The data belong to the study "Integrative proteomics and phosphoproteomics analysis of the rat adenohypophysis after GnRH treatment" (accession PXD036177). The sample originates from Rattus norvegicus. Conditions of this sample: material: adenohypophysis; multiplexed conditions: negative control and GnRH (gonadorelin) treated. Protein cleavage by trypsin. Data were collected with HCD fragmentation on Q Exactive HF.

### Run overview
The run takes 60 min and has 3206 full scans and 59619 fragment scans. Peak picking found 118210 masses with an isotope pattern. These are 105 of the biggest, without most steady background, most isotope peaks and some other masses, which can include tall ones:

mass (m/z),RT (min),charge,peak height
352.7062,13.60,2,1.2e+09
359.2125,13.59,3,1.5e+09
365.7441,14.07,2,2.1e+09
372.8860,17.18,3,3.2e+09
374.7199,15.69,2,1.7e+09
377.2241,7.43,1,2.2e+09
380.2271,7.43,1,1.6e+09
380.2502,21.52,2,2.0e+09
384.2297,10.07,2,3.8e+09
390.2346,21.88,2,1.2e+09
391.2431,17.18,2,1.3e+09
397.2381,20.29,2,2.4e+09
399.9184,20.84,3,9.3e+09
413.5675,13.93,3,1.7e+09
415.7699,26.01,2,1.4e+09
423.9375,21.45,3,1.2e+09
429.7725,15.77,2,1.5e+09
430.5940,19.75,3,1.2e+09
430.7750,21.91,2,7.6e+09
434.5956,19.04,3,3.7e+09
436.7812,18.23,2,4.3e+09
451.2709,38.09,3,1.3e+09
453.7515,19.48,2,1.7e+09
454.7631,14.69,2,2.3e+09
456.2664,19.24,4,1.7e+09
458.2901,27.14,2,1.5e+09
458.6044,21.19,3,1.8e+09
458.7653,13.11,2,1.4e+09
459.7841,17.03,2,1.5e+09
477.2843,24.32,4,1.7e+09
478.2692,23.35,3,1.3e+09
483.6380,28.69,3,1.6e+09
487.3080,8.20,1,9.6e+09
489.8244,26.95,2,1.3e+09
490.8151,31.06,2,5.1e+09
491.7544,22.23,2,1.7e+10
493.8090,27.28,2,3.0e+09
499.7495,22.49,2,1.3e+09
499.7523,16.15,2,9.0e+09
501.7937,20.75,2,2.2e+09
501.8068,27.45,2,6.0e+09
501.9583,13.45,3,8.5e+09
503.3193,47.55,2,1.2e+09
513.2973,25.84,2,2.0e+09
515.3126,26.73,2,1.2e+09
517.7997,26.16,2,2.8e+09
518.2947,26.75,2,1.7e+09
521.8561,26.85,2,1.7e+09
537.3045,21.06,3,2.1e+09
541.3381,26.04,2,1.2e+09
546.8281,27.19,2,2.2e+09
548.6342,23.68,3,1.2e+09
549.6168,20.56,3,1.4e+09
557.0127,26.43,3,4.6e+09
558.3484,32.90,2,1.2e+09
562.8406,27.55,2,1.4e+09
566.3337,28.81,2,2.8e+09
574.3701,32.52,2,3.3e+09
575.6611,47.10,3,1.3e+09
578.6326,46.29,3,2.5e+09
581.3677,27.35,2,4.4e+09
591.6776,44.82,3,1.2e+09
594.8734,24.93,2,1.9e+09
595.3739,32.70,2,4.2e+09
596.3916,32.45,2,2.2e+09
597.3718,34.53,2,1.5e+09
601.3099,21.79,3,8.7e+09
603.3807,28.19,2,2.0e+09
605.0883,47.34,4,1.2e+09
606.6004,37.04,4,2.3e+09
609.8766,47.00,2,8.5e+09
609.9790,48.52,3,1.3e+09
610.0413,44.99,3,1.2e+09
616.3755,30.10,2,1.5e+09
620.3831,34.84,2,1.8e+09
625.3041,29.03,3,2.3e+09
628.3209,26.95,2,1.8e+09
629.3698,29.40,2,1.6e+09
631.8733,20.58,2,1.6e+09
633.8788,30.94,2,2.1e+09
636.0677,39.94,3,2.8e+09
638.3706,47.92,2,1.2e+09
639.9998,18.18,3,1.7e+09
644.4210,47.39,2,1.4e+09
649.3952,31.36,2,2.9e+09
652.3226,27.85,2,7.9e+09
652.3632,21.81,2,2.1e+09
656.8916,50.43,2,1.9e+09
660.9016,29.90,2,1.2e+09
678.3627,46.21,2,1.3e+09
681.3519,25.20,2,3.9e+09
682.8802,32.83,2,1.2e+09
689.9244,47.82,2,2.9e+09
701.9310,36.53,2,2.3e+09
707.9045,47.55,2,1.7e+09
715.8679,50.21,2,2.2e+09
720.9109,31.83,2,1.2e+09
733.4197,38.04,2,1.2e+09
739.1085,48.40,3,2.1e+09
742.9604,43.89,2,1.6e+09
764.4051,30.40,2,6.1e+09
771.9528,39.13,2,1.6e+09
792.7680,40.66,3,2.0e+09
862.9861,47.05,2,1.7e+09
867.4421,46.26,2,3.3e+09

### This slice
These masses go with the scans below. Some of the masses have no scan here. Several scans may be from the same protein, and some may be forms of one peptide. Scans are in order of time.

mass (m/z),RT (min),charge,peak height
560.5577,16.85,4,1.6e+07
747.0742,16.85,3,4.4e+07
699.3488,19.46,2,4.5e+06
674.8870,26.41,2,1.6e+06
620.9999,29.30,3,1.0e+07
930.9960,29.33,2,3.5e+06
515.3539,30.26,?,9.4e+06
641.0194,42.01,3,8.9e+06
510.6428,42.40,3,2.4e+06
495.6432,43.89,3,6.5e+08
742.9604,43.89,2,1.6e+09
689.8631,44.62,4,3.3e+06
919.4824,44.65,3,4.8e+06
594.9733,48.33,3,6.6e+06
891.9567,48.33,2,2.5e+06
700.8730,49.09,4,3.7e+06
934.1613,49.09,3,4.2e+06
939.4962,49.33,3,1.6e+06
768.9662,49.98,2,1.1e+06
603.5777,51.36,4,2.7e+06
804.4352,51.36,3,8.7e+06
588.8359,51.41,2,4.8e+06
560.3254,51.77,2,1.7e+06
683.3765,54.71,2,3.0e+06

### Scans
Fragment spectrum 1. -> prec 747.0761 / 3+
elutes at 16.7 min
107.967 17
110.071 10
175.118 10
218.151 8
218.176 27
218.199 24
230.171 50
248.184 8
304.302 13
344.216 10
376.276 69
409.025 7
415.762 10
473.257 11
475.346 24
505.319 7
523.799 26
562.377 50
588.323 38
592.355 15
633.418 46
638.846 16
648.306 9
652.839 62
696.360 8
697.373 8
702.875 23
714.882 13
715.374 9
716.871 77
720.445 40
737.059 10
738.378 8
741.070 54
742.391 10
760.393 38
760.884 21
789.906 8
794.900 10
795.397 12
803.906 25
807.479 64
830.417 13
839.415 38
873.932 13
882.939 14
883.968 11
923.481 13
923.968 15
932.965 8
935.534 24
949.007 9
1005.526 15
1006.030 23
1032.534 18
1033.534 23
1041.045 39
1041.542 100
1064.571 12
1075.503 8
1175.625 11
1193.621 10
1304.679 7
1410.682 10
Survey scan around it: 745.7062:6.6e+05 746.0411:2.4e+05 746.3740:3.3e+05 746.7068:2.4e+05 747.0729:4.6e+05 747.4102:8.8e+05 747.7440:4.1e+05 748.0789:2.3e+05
Peak identities: y1 (376.276) | y2 (475.346) | y3 (562.377) | y4 (633.418) | y5 (720.445) | y6 (807.479) | y7 (935.534) | y8 (1064.571) | y9 (1193.621) | y12^2 (883.968) | b1 (344.216) | b2 (473.257) | b3^2 (415.762) | b5^2 (523.799) | b6 (1175.625) | b6^2 (588.323) | b7 (1304.679) | b7^2 (652.839) | b8^2 (716.871) | b9^2 (760.393) | b10^2 (803.906) | b11^2 (839.415) | b12^2 (882.939) | y11-18^2 (696.360) | b10-18^2 (794.900) | b10-17^2 (795.397) | b11-18^2 (830.417) | b12-18^2 (873.932) | b13-18^2 (923.481) | b13-17^2 (923.968) | prec-18^3 (741.070) | cleaved tag (230.171)
Rank 1: [TMT6plex]-NEK[TMT6plex]SEEEQSSASVK[TMT6plex] (0.99)
Protein: Heterogeneous nuclear ribonucleoprotein C (Hnrnpc, G3V9R8)

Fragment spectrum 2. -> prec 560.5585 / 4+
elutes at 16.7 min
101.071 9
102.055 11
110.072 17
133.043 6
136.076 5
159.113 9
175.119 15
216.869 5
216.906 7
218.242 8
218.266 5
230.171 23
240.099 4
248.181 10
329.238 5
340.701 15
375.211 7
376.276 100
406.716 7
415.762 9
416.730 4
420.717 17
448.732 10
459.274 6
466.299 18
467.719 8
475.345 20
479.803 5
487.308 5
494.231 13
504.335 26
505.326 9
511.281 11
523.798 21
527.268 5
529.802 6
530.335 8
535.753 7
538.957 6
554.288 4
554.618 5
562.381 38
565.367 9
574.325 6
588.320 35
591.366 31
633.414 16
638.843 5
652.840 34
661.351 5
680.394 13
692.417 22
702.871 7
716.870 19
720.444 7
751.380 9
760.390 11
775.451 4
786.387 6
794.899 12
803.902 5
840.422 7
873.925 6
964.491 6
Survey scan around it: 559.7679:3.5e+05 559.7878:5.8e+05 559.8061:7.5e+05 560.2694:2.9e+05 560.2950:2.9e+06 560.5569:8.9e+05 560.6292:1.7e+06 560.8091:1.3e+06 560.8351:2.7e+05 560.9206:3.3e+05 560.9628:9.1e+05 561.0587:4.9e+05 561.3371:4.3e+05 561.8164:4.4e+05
Same neutral mass as scan 1, at another charge and at about the same time. Shared peaks include that scan's b8^2, b9^2, b10^2, y1, y2, y3, y4 and y5.
Peak identities: y1 (376.276) | y2 (475.345) | y3 (562.381) | y4 (633.414) | y5 (720.444) | b3^2 (415.762) | b4^2 (459.274) | b5^2 (523.798) | b6^2 (588.320) | b7^2 (652.840) | b8^2 (716.870) | b9^2 (760.390) | b10^2 (803.902) | b9-18^2 (751.380) | b10-18^2 (794.899) | b12-18^2 (873.925) | internal EK[TMT6plex] (487.308) | imm. Q (101.071) | imm. E (102.055) | cleaved tag (230.171)
Rank 1: [TMT6plex]-NEK[TMT6plex]SEEEQSSASVK[TMT6plex] (0.99)
Protein: Heterogeneous nuclear ribonucleoprotein C (Hnrnpc, G3V9R8)
Probably mixed in: [TMT6plex]-VHVDC[Carbamidomethyl]M[Oxidation]TSQK[TMT6plex], 3+, precursor 560.29. Ions: b2 (466.299) | y2 (504.335) | b3 (565.367) | y3 (591.366) | b4 (680.394) | y4 (692.417) | b5 (840.422)

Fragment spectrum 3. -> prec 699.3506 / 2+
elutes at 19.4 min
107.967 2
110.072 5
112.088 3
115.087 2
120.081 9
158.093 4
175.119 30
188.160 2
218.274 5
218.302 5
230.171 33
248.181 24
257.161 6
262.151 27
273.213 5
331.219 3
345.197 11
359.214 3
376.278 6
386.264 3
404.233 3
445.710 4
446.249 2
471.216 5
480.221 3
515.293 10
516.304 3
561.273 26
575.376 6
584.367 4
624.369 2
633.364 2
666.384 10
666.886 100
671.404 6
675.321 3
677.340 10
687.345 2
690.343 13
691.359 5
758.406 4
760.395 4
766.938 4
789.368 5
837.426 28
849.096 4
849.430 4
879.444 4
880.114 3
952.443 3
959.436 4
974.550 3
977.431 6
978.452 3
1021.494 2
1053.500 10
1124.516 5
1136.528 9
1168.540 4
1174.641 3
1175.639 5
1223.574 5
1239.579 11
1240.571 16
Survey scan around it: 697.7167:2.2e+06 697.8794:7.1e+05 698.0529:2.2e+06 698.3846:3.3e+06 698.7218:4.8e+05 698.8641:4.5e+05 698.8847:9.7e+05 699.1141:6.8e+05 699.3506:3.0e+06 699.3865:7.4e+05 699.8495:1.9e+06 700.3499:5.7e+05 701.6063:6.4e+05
Peak identities: y1 (175.119) | y8 (837.426) | y9 (952.443) | y10 (1053.500) | b1 (345.197) | b2 (446.249) | b3 (561.273) | b5 (675.321) | b6 (789.368) | b8 (977.431) | b9 (1124.516) | b10 (1223.574) | y1-17 (158.093) | y2-17 (257.161) | y3-17 (404.233) | b8-18 (959.436) | prec-18^2 (690.343) | imm. R-17 (112.088) | imm. F (120.081) | cleaved tag (230.171)
Rank 1: [TMT6plex]-DTDGGNTSFVR (0.99)
Protein: Apoptotic protease-activating factor 1 (Apaf1, Q9EPV5)

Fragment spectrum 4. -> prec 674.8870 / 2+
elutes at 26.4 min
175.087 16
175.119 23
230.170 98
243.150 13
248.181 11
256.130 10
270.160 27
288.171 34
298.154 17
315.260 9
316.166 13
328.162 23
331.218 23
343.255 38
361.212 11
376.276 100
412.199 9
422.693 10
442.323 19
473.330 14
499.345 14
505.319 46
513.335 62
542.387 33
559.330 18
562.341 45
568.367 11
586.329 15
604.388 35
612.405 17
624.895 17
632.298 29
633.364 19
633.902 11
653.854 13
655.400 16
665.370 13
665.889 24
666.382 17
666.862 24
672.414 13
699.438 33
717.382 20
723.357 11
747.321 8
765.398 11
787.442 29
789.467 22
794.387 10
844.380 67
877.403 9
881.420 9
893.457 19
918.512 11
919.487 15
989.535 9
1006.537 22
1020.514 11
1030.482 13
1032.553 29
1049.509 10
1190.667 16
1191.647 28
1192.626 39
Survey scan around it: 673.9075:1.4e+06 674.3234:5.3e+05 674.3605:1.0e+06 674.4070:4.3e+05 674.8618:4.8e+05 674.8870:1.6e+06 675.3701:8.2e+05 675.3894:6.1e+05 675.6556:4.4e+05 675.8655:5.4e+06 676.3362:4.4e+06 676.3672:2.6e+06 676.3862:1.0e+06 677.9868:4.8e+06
Peak identities: y1 (376.276) | y2 (513.335) | y3 (612.405) | y4 (699.438) | b1 (343.255) | b2 (442.323) | b3 (499.345) | a1 (315.260) | cleaved tag (230.170)
Rank 1: [TMT6plex]-IVGC[Trioxidation]SVHK[TMT6plex] (0.90)
Protein: Heterogeneous nuclear ribonucleoprotein C (Hnrnpc, G3V9R8)

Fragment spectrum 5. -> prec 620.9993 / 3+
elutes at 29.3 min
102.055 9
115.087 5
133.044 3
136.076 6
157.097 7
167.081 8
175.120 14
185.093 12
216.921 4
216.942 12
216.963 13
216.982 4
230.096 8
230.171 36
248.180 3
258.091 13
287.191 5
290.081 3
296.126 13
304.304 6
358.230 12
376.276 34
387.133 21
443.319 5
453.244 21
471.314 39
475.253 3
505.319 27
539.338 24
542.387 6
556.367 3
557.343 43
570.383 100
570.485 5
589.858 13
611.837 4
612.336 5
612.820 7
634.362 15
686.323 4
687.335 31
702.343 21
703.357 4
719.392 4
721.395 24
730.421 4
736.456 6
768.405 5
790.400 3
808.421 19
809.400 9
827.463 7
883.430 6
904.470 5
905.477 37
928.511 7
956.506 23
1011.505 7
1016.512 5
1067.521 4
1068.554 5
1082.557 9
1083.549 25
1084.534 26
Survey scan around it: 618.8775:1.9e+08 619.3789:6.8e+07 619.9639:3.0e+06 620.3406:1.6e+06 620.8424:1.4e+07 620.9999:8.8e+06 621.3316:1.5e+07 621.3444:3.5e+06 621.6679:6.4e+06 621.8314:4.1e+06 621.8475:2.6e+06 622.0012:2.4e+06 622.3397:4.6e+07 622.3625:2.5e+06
Peak identities: y1 (376.276) | y2 (505.319) | y3 (634.362) | y4 (721.395) | y5 (808.421) | y6 (905.477) | y6^2 (453.244) | b1 (358.230) | b2 (471.314) | b3 (570.383) | b5 (827.463) | b6 (956.506) | y7-18 (1016.512) | y10-17^2 (687.335) | a2 (443.319) | a3 (542.387) | a6 (928.511) | internal PS-28 (157.097) | internal PS-18 (167.081) | internal PS (185.093) | internal PC[Carbamidomethyl]-28 (230.096) | internal PC[Carbamidomethyl] (258.091) | internal C[Carbamidomethyl]E (290.081) | internal PC[Carbamidomethyl]E (387.133) | imm. E (102.055) | imm. C(cam) (133.044) | cleaved tag (230.171)
Rank 1: [TMT6plex]-QIVPC[Carbamidomethyl]EPSSEEK[TMT6plex] (0.99)
Protein: Spartin (Spart, E9PT90)

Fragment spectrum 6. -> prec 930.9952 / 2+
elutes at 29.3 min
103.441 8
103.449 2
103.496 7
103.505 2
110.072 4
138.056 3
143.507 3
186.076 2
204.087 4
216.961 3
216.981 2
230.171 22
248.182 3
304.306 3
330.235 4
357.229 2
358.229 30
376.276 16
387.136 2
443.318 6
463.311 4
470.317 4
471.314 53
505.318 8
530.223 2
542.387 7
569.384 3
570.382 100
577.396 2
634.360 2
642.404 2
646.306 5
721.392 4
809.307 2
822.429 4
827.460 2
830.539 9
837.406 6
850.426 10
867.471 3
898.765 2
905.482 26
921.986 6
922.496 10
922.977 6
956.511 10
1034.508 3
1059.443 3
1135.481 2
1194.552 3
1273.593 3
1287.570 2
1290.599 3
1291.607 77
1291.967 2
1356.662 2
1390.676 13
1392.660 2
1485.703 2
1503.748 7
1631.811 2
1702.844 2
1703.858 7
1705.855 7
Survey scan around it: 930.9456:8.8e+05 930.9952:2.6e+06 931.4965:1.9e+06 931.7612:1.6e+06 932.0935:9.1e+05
Same neutral mass as scan 5, at another charge and at about the same time. Shared peaks include scan 5's b3, b5, b6, y1, y2, y3, y4 and y6.
Peak identities: y1 (376.276) | y2 (505.318) | y3 (634.360) | y4 (721.392) | y6 (905.482) | y7 (1034.508) | y8 (1194.552) | y9 (1291.607) | y9^2 (646.306) | y10 (1390.676) | y11 (1503.748) | b1 (358.229) | b2 (471.314) | b3 (570.382) | b5 (827.460) | b6 (956.511) | b10 (1356.662) | b11 (1485.703) | y9-18 (1273.593) | a1 (330.235) | a2 (443.318) | a3 (542.387) | prec-18^2 (921.986) | internal PC[Carbamidomethyl]E (387.136) | cleaved tag (230.171) | prec-18^2 M+1 (922.496)
Rank 1: [TMT6plex]-QIVPC[Carbamidomethyl]EPSSEEK[TMT6plex] (0.99)
Protein: Spartin (Spart, E9PT90)

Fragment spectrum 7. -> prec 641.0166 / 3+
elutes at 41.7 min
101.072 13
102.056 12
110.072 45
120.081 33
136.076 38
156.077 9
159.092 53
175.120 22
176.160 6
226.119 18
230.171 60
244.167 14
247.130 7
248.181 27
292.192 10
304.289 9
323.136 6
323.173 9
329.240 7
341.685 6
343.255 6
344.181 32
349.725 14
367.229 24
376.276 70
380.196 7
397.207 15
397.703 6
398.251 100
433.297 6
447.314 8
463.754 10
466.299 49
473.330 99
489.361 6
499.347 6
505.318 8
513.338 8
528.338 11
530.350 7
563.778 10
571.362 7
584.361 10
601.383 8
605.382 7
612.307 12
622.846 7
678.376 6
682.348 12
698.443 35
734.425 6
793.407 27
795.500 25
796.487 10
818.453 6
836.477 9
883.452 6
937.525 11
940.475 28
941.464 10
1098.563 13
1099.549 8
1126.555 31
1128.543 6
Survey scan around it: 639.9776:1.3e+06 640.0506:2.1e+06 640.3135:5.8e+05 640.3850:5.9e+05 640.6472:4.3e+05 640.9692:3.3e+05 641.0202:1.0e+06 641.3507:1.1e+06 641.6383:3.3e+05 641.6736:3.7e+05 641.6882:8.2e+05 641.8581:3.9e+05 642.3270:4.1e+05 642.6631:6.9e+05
Peak identities: y1 (376.276) | y2 (473.330) | y3 (601.383) | y4 (698.443) | y4^2 (349.725) | y5 (795.500) | y5^2 (398.251) | b1 (367.229) | b2 (466.299) | b4 (678.376) | b5 (793.407) | b5^2 (397.207) | b6 (940.475) | b7 (1126.555) | b7^2 (563.778) | b8^2 (612.307) | y3-17 (584.361) | a7 (1098.563) | internal PQ (226.119) | internal PPQ (323.173) | imm. Q (101.072) | imm. H (110.072) | imm. F (120.081) | imm. W (159.092) | cleaved tag (230.171)
Rank 1: [TMT6plex]-HVPDDFWPPQPK[TMT6plex] (0.99)
Protein: Protein flightless-1 homolog (Flii, Q5RKI5)

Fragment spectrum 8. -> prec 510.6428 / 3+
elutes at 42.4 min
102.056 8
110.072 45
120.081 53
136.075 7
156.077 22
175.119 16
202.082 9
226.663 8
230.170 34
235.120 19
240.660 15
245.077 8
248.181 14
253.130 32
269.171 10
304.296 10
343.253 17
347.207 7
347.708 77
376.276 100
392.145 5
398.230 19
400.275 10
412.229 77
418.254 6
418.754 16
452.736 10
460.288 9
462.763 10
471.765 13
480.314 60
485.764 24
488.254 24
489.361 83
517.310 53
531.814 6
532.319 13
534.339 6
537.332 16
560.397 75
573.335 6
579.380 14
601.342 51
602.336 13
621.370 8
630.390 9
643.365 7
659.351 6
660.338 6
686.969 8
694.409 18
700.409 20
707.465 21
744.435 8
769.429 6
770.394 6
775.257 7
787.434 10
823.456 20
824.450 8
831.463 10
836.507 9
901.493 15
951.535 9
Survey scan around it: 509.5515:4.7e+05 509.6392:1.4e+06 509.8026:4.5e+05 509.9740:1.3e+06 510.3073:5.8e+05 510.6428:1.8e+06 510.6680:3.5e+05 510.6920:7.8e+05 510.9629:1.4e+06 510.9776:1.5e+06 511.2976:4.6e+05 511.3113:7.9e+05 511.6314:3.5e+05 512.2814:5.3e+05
Peak identities: y1 (376.276) | y2 (489.361) | y3 (560.397) | y4 (707.465) | y5 (836.507) | y5^2 (418.754) | y6 (951.535) | b1 (343.253) | b2 (480.314) | b2^2 (240.660) | b3 (579.380) | b4 (694.409) | b4^2 (347.708) | b5 (823.456) | b5^2 (412.229) | b6^2 (485.764) | internal DE (245.077) | internal DEF (392.145) | imm. E (102.056) | imm. H (110.072) | imm. F (120.081) | cleaved tag (230.170)
Rank 1: [TMT6plex]-IHVDEFALK[TMT6plex] (0.99)
Protein: Phospholipid-transporting ATPase (Atp11b, A0A8I6ATU1)
Probably mixed in: [TMT6plex]-EELVSNLGTIAR, 3+, precursor 510.96. Ions: y1 (175.119) | y4 (460.288) | b2 (488.254) | y5 (517.310) | b3 (601.342) | y6 (630.390) | b4 (700.409) | y7 (744.435) | y8 (831.463)

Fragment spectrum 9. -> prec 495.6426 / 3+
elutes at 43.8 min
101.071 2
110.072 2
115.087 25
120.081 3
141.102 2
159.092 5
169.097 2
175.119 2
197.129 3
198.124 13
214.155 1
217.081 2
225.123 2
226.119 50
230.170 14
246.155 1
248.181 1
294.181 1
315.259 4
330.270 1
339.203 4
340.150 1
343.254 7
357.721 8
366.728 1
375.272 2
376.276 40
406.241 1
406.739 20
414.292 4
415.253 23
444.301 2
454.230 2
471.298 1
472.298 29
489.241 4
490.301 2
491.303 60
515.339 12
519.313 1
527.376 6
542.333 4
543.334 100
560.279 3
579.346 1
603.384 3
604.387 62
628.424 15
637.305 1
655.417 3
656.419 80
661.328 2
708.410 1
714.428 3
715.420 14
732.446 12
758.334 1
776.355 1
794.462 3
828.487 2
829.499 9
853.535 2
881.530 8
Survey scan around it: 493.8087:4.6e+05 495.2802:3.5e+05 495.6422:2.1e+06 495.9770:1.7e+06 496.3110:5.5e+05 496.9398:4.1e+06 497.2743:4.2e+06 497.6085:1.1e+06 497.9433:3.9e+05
Peak identities: y1 (376.276) | y2 (491.303) | y2^2 (246.155) | y3 (604.387) | y4 (732.446) | y4^2 (366.728) | y5 (829.499) | y5^2 (415.253) | b1 (343.254) | b2 (472.298) | b3 (543.334) | b4 (656.419) | b6 (881.530) | y3-17^2 (294.181) | y4-18 (714.428) | y4-17 (715.420) | y4-18^2 (357.721) | y5-17^2 (406.739) | a1 (315.259) | a2 (444.301) | a3 (515.339) | a4 (628.424) | a6 (853.535) | internal PQ-28 (198.124) | internal PQ (226.119) | internal IPQ (339.203) | internal PQID (454.230) | imm. Q (101.071) | cleaved tag (230.170)
Rank 1: [TMT6plex]-IEAIPQIDK[TMT6plex] (0.99)
Protein: Glutathione S-transferase class-mu 26 kDa isozyme (P08515, Schistosoma japonicum)

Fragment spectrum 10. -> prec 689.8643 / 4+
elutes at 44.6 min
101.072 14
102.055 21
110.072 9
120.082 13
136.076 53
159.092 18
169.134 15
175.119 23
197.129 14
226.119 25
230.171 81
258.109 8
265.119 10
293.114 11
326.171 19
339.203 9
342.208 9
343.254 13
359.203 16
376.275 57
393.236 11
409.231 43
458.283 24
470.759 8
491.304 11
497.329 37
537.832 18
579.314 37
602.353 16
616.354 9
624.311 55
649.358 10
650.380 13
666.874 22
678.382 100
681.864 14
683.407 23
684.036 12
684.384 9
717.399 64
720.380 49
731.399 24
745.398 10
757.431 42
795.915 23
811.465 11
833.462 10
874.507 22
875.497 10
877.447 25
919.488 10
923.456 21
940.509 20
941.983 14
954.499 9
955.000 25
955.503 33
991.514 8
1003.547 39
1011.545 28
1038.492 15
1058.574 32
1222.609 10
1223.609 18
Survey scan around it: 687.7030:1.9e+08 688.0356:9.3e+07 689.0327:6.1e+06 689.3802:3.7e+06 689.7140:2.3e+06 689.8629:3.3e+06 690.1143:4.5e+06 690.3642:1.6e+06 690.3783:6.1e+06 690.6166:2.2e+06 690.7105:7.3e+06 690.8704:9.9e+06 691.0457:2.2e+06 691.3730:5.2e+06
Peak identities: y1 (376.275) | y2 (491.304) | y4 (717.399) | y4^2 (359.203) | y5^2 (537.832) | y6^2 (602.353) | y7^2 (666.874) | y8^2 (731.399) | y9^2 (795.915) | y10^2 (877.447) | y11^2 (941.983) | y12^2 (991.514) | b1 (393.236) | b2 (579.314) | b3 (678.382) | b5 (874.507) | b6 (1003.547) | b4-18 (757.431) | a3 (650.380) | prec^3 (919.488) | internal VP-28 (169.134) | internal VP (197.129) | internal EY-28 (265.119) | internal EY (293.114) | internal PVE (326.171) | internal EEK[TMT6plex] (616.354) | internal EEEK[TMT6plex] (745.398) | imm. E (102.055) | imm. Y (136.076) | imm. W (159.092) | cleaved tag (230.171)
Rank 1: [TMT6plex]-YWVPVEYEEEEK[TMT6plex]PEDK[TMT6plex] (0.99)
Protein: Protein flightless-1 homolog (Flii, Q5RKI5)

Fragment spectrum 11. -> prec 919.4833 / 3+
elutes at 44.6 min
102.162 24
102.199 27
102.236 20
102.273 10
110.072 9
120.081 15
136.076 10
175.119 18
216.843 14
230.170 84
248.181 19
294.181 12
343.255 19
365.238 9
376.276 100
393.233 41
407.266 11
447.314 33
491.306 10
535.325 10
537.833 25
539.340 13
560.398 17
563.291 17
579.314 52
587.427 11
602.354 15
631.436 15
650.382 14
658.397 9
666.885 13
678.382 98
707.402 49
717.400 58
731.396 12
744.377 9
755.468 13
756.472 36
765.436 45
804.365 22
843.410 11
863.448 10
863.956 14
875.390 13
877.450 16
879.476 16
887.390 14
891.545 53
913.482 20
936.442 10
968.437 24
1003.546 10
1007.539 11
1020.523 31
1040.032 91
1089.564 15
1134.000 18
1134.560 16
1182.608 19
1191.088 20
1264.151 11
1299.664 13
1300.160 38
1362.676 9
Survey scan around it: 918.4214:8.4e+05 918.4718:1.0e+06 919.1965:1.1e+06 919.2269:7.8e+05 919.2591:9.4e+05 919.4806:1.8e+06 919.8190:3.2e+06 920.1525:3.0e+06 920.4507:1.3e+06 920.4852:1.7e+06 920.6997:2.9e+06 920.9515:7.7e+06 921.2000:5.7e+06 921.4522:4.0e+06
Same neutral mass as scan 10, at another charge and at about the same time. Shared peaks include scan 10's b6, y1, y2, y4, y5^2, y6^2, y8^2 and y10^2.
Peak identities: y1 (376.276) | y2 (491.306) | y4 (717.400) | y5^2 (537.833) | y6^2 (602.354) | y8^2 (731.396) | y10^2 (877.450) | y13^2 (1040.032) | y14^2 (1089.564) | y15^2 (1182.608) | b1 (393.233) | b2 (579.314) | b3 (678.382) | b6 (1003.546) | b12^2 (1020.523) | b15^2 (1191.088) | a1 (365.238) | a3 (650.382) | prec-18^3 (913.482) | imm. Y (136.076) | cleaved tag (230.170)
Rank 1: [TMT6plex]-YWVPVEYEEEEK[TMT6plex]PEDK[TMT6plex] (0.99)
Protein: Protein flightless-1 homolog (Flii, Q5RKI5)

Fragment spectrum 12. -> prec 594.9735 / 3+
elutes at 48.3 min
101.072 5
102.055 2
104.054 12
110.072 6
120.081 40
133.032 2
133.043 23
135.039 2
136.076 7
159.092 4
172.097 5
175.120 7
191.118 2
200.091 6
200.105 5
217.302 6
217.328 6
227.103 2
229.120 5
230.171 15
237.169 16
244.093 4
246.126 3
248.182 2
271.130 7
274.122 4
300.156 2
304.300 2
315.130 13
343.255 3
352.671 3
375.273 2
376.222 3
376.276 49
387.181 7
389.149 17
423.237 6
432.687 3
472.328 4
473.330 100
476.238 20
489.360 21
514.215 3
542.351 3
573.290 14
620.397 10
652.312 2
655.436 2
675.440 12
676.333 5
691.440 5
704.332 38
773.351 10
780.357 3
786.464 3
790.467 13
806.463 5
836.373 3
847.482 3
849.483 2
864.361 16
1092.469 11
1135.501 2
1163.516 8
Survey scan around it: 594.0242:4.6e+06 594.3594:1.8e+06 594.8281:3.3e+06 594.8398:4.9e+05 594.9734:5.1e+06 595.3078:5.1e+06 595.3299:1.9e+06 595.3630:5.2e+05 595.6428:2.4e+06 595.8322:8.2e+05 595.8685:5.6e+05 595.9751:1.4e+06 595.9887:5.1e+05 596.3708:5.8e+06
Peak identities: y1 (376.276) | y2 (473.330) | y2^2 (237.169) | y3 (620.397) | y4 (691.440) | y5 (806.463) | b2 (476.238) | b3 (573.290) | b4 (704.332) | b5 (864.361) | b7 (1092.469) | b8 (1163.516) | a4 (676.333) | a5 (836.373) | internal LD (229.120) | internal C[Carbamidomethyl]L-28 (246.126) | internal C[Carbamidomethyl]L (274.122) | internal LDA (300.156) | internal C[Carbamidomethyl]LD (389.149) | imm. M (104.054) | imm. F (120.081) | imm. C(cam) (133.043) | cleaved tag (230.171)
Rank 1: [TMT6plex]-MDPMC[Carbamidomethyl]LDAFPK[TMT6plex] (0.99)
Protein: Glutathione S-transferase class-mu 26 kDa isozyme (P08515, Schistosoma japonicum)

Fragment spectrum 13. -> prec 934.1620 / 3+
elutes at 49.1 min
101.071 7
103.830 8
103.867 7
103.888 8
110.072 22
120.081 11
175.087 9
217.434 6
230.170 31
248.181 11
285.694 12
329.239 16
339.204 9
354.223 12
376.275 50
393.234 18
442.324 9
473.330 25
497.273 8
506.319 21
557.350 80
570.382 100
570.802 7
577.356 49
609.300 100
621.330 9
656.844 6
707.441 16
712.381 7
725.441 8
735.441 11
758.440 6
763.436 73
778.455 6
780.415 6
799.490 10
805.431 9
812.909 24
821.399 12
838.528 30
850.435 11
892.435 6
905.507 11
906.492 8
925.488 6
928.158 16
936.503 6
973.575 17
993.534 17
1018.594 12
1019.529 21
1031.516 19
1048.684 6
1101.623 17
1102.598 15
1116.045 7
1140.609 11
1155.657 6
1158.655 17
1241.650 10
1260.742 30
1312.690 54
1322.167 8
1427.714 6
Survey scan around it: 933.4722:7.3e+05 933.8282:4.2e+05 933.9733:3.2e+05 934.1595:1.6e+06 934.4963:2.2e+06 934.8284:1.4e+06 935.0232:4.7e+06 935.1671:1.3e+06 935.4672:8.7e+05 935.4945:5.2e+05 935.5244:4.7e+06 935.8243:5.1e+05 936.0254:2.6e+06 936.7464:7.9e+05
Peak identities: y1 (376.275) | y2 (473.330) | y3 (570.382) | y3^2 (285.694) | y4 (707.441) | y4^2 (354.223) | y7 (936.503) | y8 (993.534) | y8^2 (497.273) | y9 (1140.609) | y9^2 (570.802) | y10 (1241.650) | y10^2 (621.330) | y11 (1312.690) | y11^2 (656.844) | y14^2 (850.435) | y17^2 (1019.529) | b1 (393.234) | b2 (506.319) | b3 (577.356) | b4 (763.436) | b6 (973.575) | b7 (1101.623) | b8 (1158.655) | b18^2 (1116.045) | y5-17 (805.431) | y13-18^2 (812.909) | a4 (735.441) | prec-18^3 (928.158) | internal PLQ (339.204) | imm. Q (101.071) | imm. H (110.072) | imm. F (120.081) | cleaved tag (230.170)
Rank 1: [TMT6plex]-YIAWPLQGW[Oxidation]QATFGGGDHPPK[TMT6plex] (0.75)
Protein: Glutathione S-transferase class-mu 26 kDa isozyme (P08515, Schistosoma japonicum), if the peptide is right

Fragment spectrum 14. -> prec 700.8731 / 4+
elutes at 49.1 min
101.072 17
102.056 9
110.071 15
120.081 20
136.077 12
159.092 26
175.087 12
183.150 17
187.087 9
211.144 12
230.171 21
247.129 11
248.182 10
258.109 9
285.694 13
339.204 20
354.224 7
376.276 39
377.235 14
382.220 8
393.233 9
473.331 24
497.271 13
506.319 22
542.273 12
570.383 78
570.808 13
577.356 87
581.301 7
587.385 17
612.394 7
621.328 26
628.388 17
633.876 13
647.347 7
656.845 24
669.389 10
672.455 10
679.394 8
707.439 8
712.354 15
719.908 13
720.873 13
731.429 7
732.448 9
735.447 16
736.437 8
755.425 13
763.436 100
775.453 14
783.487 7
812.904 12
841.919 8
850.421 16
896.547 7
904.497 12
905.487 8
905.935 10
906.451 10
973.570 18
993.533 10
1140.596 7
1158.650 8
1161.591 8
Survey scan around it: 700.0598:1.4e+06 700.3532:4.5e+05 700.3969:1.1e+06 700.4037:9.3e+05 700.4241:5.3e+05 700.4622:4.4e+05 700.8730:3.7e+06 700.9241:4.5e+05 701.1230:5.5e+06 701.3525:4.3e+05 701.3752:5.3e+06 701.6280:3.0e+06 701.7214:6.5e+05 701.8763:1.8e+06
Peak identities: y1 (376.276) | y2 (473.331) | y3 (570.383) | y3^2 (285.694) | y4 (707.439) | y4^2 (354.224) | y8 (993.533) | y8^2 (497.271) | y9 (1140.596) | y9^2 (570.808) | y10^2 (621.328) | y11^2 (656.845) | y12^2 (720.873) | y14^2 (850.421) | b1 (393.233) | b2 (506.319) | b3 (577.356) | b4 (763.436) | b6 (973.570) | b8 (1158.650) | y12-17^2 (712.354) | y13-18^2 (812.904) | y14-17^2 (841.919) | y15-17^2 (905.935) | internal PL-28 (183.150) | internal PL (211.144) | internal PLQ (339.204) | imm. Q (101.072) | imm. H (110.071) | imm. F (120.081) | imm. Y (136.077) | imm. W (159.092) | cleaved tag (230.171)
Rank 1: [TMT6plex]-YIAWPLQGW[Oxidation]QATFGGGDHPPK[TMT6plex] (0.90)
Protein: Glutathione S-transferase class-mu 26 kDa isozyme (P08515, Schistosoma japonicum)

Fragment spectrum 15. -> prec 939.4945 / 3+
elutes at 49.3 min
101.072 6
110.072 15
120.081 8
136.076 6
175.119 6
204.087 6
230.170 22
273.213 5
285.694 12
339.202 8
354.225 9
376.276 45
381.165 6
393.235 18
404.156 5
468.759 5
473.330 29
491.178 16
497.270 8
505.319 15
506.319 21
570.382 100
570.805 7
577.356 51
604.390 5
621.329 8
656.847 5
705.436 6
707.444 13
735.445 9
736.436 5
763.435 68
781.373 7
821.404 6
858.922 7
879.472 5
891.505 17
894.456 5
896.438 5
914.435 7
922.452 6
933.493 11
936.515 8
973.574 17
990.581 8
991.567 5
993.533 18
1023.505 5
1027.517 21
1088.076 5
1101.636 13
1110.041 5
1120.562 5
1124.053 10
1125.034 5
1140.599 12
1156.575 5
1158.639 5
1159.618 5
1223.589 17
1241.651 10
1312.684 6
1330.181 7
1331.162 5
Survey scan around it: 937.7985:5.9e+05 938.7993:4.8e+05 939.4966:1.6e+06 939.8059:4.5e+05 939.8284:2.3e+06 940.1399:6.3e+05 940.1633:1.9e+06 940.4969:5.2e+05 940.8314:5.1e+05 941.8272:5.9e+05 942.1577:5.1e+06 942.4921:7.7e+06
Against scan 14, this peptide measures about 16.00 Da heavier. Recurring here: scan 14's y4, y4^2, y8, y8^2, y9, y9^2, y10^2 and y11^2.
Peak identities: y1 (376.276) | y2 (473.330) | y3 (570.382) | y3^2 (285.694) | y4 (707.444) | y4^2 (354.225) | y7 (936.515) | y7^2 (468.759) | y8 (993.533) | y8^2 (497.270) | y9 (1140.599) | y9^2 (570.805) | y10 (1241.651) | y10^2 (621.329) | y11 (1312.684) | y11^2 (656.847) | y15^2 (922.452) | y17^2 (1027.517) | y18^2 (1120.562) | b1 (393.235) | b2 (506.319) | b3 (577.356) | b4 (763.435) | b6 (973.574) | b7 (1101.636) | b18^2 (1124.053) | y13-17^2 (821.404) | a4 (735.445) | prec-18^3 (933.493) | internal PLQ (339.202) | internal QGW[Dioxidation] (404.156) | imm. Q (101.072) | imm. H (110.072) | imm. F (120.081) | imm. Y (136.076) | cleaved tag (230.170)
Rank 1: [TMT6plex]-YIAWPLQGW[Dioxidation]QATFGGGDHPPK[TMT6plex] (0.85)
Protein: Glutathione S-transferase class-mu 26 kDa isozyme (P08515, Schistosoma japonicum)

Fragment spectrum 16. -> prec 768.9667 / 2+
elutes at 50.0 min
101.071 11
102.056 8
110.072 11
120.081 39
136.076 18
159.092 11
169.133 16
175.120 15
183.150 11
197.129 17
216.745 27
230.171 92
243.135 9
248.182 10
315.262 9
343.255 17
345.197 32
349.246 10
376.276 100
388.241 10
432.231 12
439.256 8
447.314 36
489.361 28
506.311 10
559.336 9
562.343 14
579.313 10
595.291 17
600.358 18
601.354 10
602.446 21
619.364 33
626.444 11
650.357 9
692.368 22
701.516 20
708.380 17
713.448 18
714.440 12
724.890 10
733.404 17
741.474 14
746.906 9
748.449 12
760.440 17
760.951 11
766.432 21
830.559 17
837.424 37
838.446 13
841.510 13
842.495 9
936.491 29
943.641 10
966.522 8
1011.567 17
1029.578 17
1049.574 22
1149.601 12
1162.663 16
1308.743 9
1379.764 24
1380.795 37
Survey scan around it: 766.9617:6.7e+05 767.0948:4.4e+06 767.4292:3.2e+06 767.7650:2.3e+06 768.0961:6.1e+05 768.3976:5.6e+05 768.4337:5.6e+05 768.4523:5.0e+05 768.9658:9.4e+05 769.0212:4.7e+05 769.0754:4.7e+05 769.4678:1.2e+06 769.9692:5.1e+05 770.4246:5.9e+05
Peak identities: y1 (376.276) | y2 (489.361) | y3 (602.446) | y4 (701.516) | b1 (345.197) | imm. F (120.081) | cleaved tag (230.171)
Rank 1: [TMT6plex]-DVFGGMVLLK[TMT6plex] (0.30); or [TMT6plex]-LYLEWINK[TMT6plex] (0.25)
The fragments do not clearly separate these candidates.

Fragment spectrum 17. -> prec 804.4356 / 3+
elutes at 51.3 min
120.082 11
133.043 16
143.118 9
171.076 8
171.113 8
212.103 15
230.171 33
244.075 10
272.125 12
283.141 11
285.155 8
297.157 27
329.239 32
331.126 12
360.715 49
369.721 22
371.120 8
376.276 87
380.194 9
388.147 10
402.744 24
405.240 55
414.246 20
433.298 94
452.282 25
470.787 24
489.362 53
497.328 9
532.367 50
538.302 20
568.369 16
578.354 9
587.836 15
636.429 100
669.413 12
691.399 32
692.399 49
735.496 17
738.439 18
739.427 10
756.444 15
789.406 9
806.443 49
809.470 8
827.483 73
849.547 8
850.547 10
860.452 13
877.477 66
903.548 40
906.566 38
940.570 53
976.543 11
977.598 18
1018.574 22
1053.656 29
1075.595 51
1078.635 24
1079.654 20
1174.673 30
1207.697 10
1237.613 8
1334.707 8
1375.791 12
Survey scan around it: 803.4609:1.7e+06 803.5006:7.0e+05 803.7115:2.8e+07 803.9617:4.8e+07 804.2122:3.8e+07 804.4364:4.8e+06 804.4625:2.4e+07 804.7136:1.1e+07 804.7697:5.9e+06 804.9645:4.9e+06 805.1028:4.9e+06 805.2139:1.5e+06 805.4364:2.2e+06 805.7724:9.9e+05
Peak identities: y1 (376.276) | y2 (433.298) | y3 (532.367) | y4 (692.399) | y5 (806.443) | y6 (877.477) | y7 (976.543) | y9 (1237.613) | b1 (329.239) | b4 (691.399) | b6 (903.548) | b7 (1018.574) | b8 (1075.595) | b9 (1174.673) | b10 (1334.707) | y5-17 (789.406) | y6-17 (860.452) | internal VDG (272.125) | internal VAN (285.155) | imm. F (120.082) | imm. C(cam) (133.043) | cleaved tag (230.171)
Rank 1: [TMT6plex]-VSQFLVDGVC[Carbamidomethyl]TVANC[Carbamidomethyl]VGK[TMT6plex] (0.99)
Protein: Spartin (Spart, E9PT90)
Probably mixed in: [TMT6plex]-VPAATSAIITNDGIGINPAQTAGNVFLK[TMT6plex], 4+, precursor 803.71. Ions: y2 (489.362) | b3 (497.328) | b4 (568.369) | y3 (636.429) | b5 (669.413) | y4 (735.496) | b6 (756.444) | b7 (827.483) | y6 (906.566) | b8 (940.570) | y7 (977.598) | b9 (1053.656)

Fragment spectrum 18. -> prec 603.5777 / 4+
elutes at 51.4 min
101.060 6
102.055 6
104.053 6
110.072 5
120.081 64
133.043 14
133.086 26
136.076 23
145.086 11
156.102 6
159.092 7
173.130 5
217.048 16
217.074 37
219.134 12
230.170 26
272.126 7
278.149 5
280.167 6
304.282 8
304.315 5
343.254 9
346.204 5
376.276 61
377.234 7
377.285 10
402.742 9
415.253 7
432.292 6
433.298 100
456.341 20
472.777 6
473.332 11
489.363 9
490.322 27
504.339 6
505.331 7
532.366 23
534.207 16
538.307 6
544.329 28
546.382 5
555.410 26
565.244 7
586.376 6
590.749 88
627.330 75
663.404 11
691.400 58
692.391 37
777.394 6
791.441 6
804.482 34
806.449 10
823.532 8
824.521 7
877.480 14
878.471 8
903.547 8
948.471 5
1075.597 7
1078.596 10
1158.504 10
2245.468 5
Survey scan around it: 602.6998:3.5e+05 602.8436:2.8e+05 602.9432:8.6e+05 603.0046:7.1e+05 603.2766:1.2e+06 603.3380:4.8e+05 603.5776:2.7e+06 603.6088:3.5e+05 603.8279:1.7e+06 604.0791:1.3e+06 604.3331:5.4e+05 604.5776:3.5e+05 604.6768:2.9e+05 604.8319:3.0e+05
The same neutral mass as scan 17, in a different charge state and at about the same time. Recurring here: that scan's b6, b8, y1, y2, y3, y4, y5 and y6.
Peak identities: y1 (376.276) | y2 (433.298) | y3 (532.366) | y4 (692.391) | y5 (806.449) | y6 (877.480) | b3 (544.329) | b4 (691.400) | b5 (804.482) | b6 (903.547) | b8 (1075.597) | a4 (663.404) | internal VDG (272.126) | imm. F (120.081) | imm. C(cam) (133.043) | cleaved tag (230.170)
Rank 1: [TMT6plex]-VSQFLVDGVC[Carbamidomethyl]TVANC[Carbamidomethyl]VGK[TMT6plex] (0.99)
Protein: Spartin (Spart, E9PT90)

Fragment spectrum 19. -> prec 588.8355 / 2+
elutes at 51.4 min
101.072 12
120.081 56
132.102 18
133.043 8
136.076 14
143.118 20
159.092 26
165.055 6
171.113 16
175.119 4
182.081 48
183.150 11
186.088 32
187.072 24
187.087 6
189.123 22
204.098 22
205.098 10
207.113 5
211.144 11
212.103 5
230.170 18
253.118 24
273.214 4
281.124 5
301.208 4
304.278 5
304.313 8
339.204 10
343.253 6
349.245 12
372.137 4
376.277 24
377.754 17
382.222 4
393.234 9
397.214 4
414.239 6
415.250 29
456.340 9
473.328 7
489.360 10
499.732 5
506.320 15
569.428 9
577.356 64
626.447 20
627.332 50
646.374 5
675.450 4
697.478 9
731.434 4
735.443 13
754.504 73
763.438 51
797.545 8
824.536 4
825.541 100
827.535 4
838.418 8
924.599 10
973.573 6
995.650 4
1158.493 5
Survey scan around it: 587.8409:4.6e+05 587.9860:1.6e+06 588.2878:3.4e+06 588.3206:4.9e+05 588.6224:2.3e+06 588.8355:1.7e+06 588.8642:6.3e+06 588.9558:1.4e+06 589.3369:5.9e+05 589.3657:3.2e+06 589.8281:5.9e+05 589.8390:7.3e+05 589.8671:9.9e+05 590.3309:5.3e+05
Against scan 14, the neutral mass is about 1623.81 Da lighter. Recurring here: scan 14's b1, b2, b3, b4 and b6.
Peak identities: y2 (204.098) | y4 (414.239) | b1 (393.234) | b2 (506.320) | b3 (577.356) | b4 (763.438) | b6 (973.573) | y2-18 (186.088) | y2-17 (187.072) | y4-17 (397.214) | a4 (735.443) | internal PLQ (339.204) | imm. Q (101.072) | imm. Y (136.076) | imm. W (159.092) | cleaved tag (230.170)
Rank 1: [TMT6plex]-YIAWPLQG (0.95)
Protein: Glutathione S-transferase class-mu 26 kDa isozyme (P08515, Schistosoma japonicum)

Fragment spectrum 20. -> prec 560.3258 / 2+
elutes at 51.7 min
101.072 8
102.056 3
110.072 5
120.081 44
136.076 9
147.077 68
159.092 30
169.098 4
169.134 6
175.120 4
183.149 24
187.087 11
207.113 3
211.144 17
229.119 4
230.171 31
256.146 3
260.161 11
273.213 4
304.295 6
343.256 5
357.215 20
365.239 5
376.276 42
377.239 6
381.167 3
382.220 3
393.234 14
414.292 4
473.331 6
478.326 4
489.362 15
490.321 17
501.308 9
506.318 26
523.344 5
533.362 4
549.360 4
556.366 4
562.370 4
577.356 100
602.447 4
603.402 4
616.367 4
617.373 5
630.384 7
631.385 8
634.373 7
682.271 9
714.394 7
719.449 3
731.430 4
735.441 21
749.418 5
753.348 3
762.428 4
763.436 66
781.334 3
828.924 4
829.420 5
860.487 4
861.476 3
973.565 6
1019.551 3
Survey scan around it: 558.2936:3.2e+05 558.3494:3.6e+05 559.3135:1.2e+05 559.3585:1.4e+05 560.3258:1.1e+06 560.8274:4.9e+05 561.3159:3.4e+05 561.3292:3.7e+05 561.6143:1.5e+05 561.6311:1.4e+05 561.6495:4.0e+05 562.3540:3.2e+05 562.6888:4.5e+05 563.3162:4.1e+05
Relative to scan 19, the neutral mass is about 57.02 Da lighter. Recurring here: that scan's b1, b2, b3, b4 and b6. Shifted by that mass: scan 19's y2 to 147.077 (y1 here), y4 to 357.215 (y3 here).
Peak identities: y1 (147.077) | y2 (260.161) | y3 (357.215) | b1 (393.234) | b2 (506.318) | b3 (577.356) | b4 (763.436) | b5 (860.487) | b6 (973.565) | a1 (365.239) | a2 (478.326) | a3 (549.360) | a4 (735.441) | internal PL-28 (183.149) | internal PL (211.144) | imm. Q (101.072) | imm. Y (136.076) | imm. W (159.092) | cleaved tag (230.171)
Rank 1: [TMT6plex]-YIAWPLQ (0.98)
Protein: Glutathione S-transferase class-mu 26 kDa isozyme (P08515, Schistosoma japonicum)

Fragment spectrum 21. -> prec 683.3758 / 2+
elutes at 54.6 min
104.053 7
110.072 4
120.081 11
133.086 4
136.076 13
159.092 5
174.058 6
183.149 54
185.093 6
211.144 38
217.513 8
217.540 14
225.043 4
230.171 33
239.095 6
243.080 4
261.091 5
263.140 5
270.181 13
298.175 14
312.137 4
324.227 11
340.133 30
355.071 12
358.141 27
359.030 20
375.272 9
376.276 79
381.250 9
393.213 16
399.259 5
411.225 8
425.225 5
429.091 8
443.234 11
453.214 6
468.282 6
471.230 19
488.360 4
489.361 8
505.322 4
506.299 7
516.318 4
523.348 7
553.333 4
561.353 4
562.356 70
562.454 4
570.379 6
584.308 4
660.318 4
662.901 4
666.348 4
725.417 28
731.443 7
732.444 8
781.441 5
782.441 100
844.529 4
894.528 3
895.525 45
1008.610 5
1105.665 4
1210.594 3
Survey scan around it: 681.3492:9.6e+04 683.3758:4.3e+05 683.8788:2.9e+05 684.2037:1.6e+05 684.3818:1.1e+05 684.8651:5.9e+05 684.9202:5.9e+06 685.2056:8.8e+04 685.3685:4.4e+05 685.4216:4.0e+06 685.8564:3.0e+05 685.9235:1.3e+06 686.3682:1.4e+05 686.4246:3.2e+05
Peak identities: y1 (376.276) | y2 (562.356) | y3 (725.417) | y4 (782.441) | y5 (895.525) | y6 (1008.610) | y7 (1105.665) | y7^2 (553.333) | b1 (174.058) | b2 (261.091) | b3 (358.141) | b4 (471.230) | b5 (584.308) | b2-18 (243.080) | b3-18 (340.133) | b4-18 (453.214) | a4 (443.234) | internal PI-28 (183.149) | internal SP (185.093) | internal PI (211.144) | internal SPI (298.175) | internal PIL (324.227) | internal PILG (381.250) | imm. M (104.053) | imm. Y (136.076) | imm. W (159.092) | cleaved tag (230.171)
Rank 1: [Acetyl]-MSPILGYWK[TMT6plex] (0.99)
Protein: Glutathione S-transferase class-mu 26 kDa isozyme (P08515, Schistosoma japonicum)

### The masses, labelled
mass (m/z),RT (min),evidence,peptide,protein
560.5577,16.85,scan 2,[TMT6plex]-NEK[TMT6plex]SEEEQSSASVK[TMT6plex],Hnrnpc
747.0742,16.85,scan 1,[TMT6plex]-NEK[TMT6plex]SEEEQSSASVK[TMT6plex],Hnrnpc
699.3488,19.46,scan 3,[TMT6plex]-DTDGGNTSFVR,Apaf1
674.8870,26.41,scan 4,[TMT6plex]-IVGC[Trioxidation]SVHK[TMT6plex],Hnrnpc
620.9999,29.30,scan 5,[TMT6plex]-QIVPC[Carbamidomethyl]EPSSEEK[TMT6plex],Spart
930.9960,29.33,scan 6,[TMT6plex]-QIVPC[Carbamidomethyl]EPSSEEK[TMT6plex],Spart
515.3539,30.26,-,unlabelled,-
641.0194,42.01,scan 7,[TMT6plex]-HVPDDFWPPQPK[TMT6plex],Flii
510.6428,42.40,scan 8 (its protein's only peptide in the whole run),[TMT6plex]-IHVDEFALK[TMT6plex],Atp11b (rests on one peptide)
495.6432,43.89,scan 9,[TMT6plex]-IEAIPQIDK[TMT6plex],Glutathione S-transferase class-mu 26 kDa isozyme (P08515)
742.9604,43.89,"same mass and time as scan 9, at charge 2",[TMT6plex]-IEAIPQIDK[TMT6plex],Glutathione S-transferase class-mu 26 kDa isozyme (P08515)
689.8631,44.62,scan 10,[TMT6plex]-YWVPVEYEEEEK[TMT6plex]PEDK[TMT6plex],Flii
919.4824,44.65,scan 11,[TMT6plex]-YWVPVEYEEEEK[TMT6plex]PEDK[TMT6plex],Flii
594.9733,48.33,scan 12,[TMT6plex]-MDPMC[Carbamidomethyl]LDAFPK[TMT6plex],Glutathione S-transferase class-mu 26 kDa isozyme (P08515)
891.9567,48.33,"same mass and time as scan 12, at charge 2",[TMT6plex]-MDPMC[Carbamidomethyl]LDAFPK[TMT6plex],Glutathione S-transferase class-mu 26 kDa isozyme (P08515)
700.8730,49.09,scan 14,[TMT6plex]-YIAWPLQGW[Oxidation]QATFGGGDHPPK[TMT6plex],Glutathione S-transferase class-mu 26 kDa isozyme (P08515)
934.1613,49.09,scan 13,[TMT6plex]-YIAWPLQGW[Oxidation]QATFGGGDHPPK[TMT6plex] (uncertain),"Glutathione S-transferase class-mu 26 kDa isozyme (P08515), if the peptide is right"
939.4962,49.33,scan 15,[TMT6plex]-YIAWPLQGW[Dioxidation]QATFGGGDHPPK[TMT6plex],Glutathione S-transferase class-mu 26 kDa isozyme (P08515)
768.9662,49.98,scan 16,[TMT6plex]-DVFGGMVLLK[TMT6plex] (only a guess),-
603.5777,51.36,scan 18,[TMT6plex]-VSQFLVDGVC[Carbamidomethyl]TVANC[Carbamidomethyl]VGK[TMT6plex],Spart
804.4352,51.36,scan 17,[TMT6plex]-VSQFLVDGVC[Carbamidomethyl]TVANC[Carbamidomethyl]VGK[TMT6plex],Spart
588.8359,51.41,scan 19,[TMT6plex]-YIAWPLQG,Glutathione S-transferase class-mu 26 kDa isozyme (P08515)
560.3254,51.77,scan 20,[TMT6plex]-YIAWPLQ,Glutathione S-transferase class-mu 26 kDa isozyme (P08515)
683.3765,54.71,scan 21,[Acetyl]-MSPILGYWK[TMT6plex],Glutathione S-transferase class-mu 26 kDa isozyme (P08515)

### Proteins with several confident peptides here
- Scans 1, 2 and 4: 2 peptides of Heterogeneous nuclear ribonucleoprotein C (Hnrnpc, G3V9R8). These scans cover residues 43-50 and 223-236 of its 298 residues.
- Scans 5, 6, 17 and 18: 2 peptides of Spartin (Spart, E9PT90). These scans cover residues 416-427 and 505-522 of its 682 residues.
- Scans 7, 10 and 11: 2 peptides of Protein flightless-1 homolog (Flii, Q5RKI5). These scans cover residues 716-727 and 940-955 of its 1270 residues.
- Scans 9, 12, 14, 15, 19, 20 and 21: 6 peptides of Glutathione S-transferase class-mu 26 kDa isozyme (P08515, Schistosoma japonicum). These scans cover residues 1-9, 165-175, 183-191 and 198-218 of its 218 residues. Scan 13 may belong here too.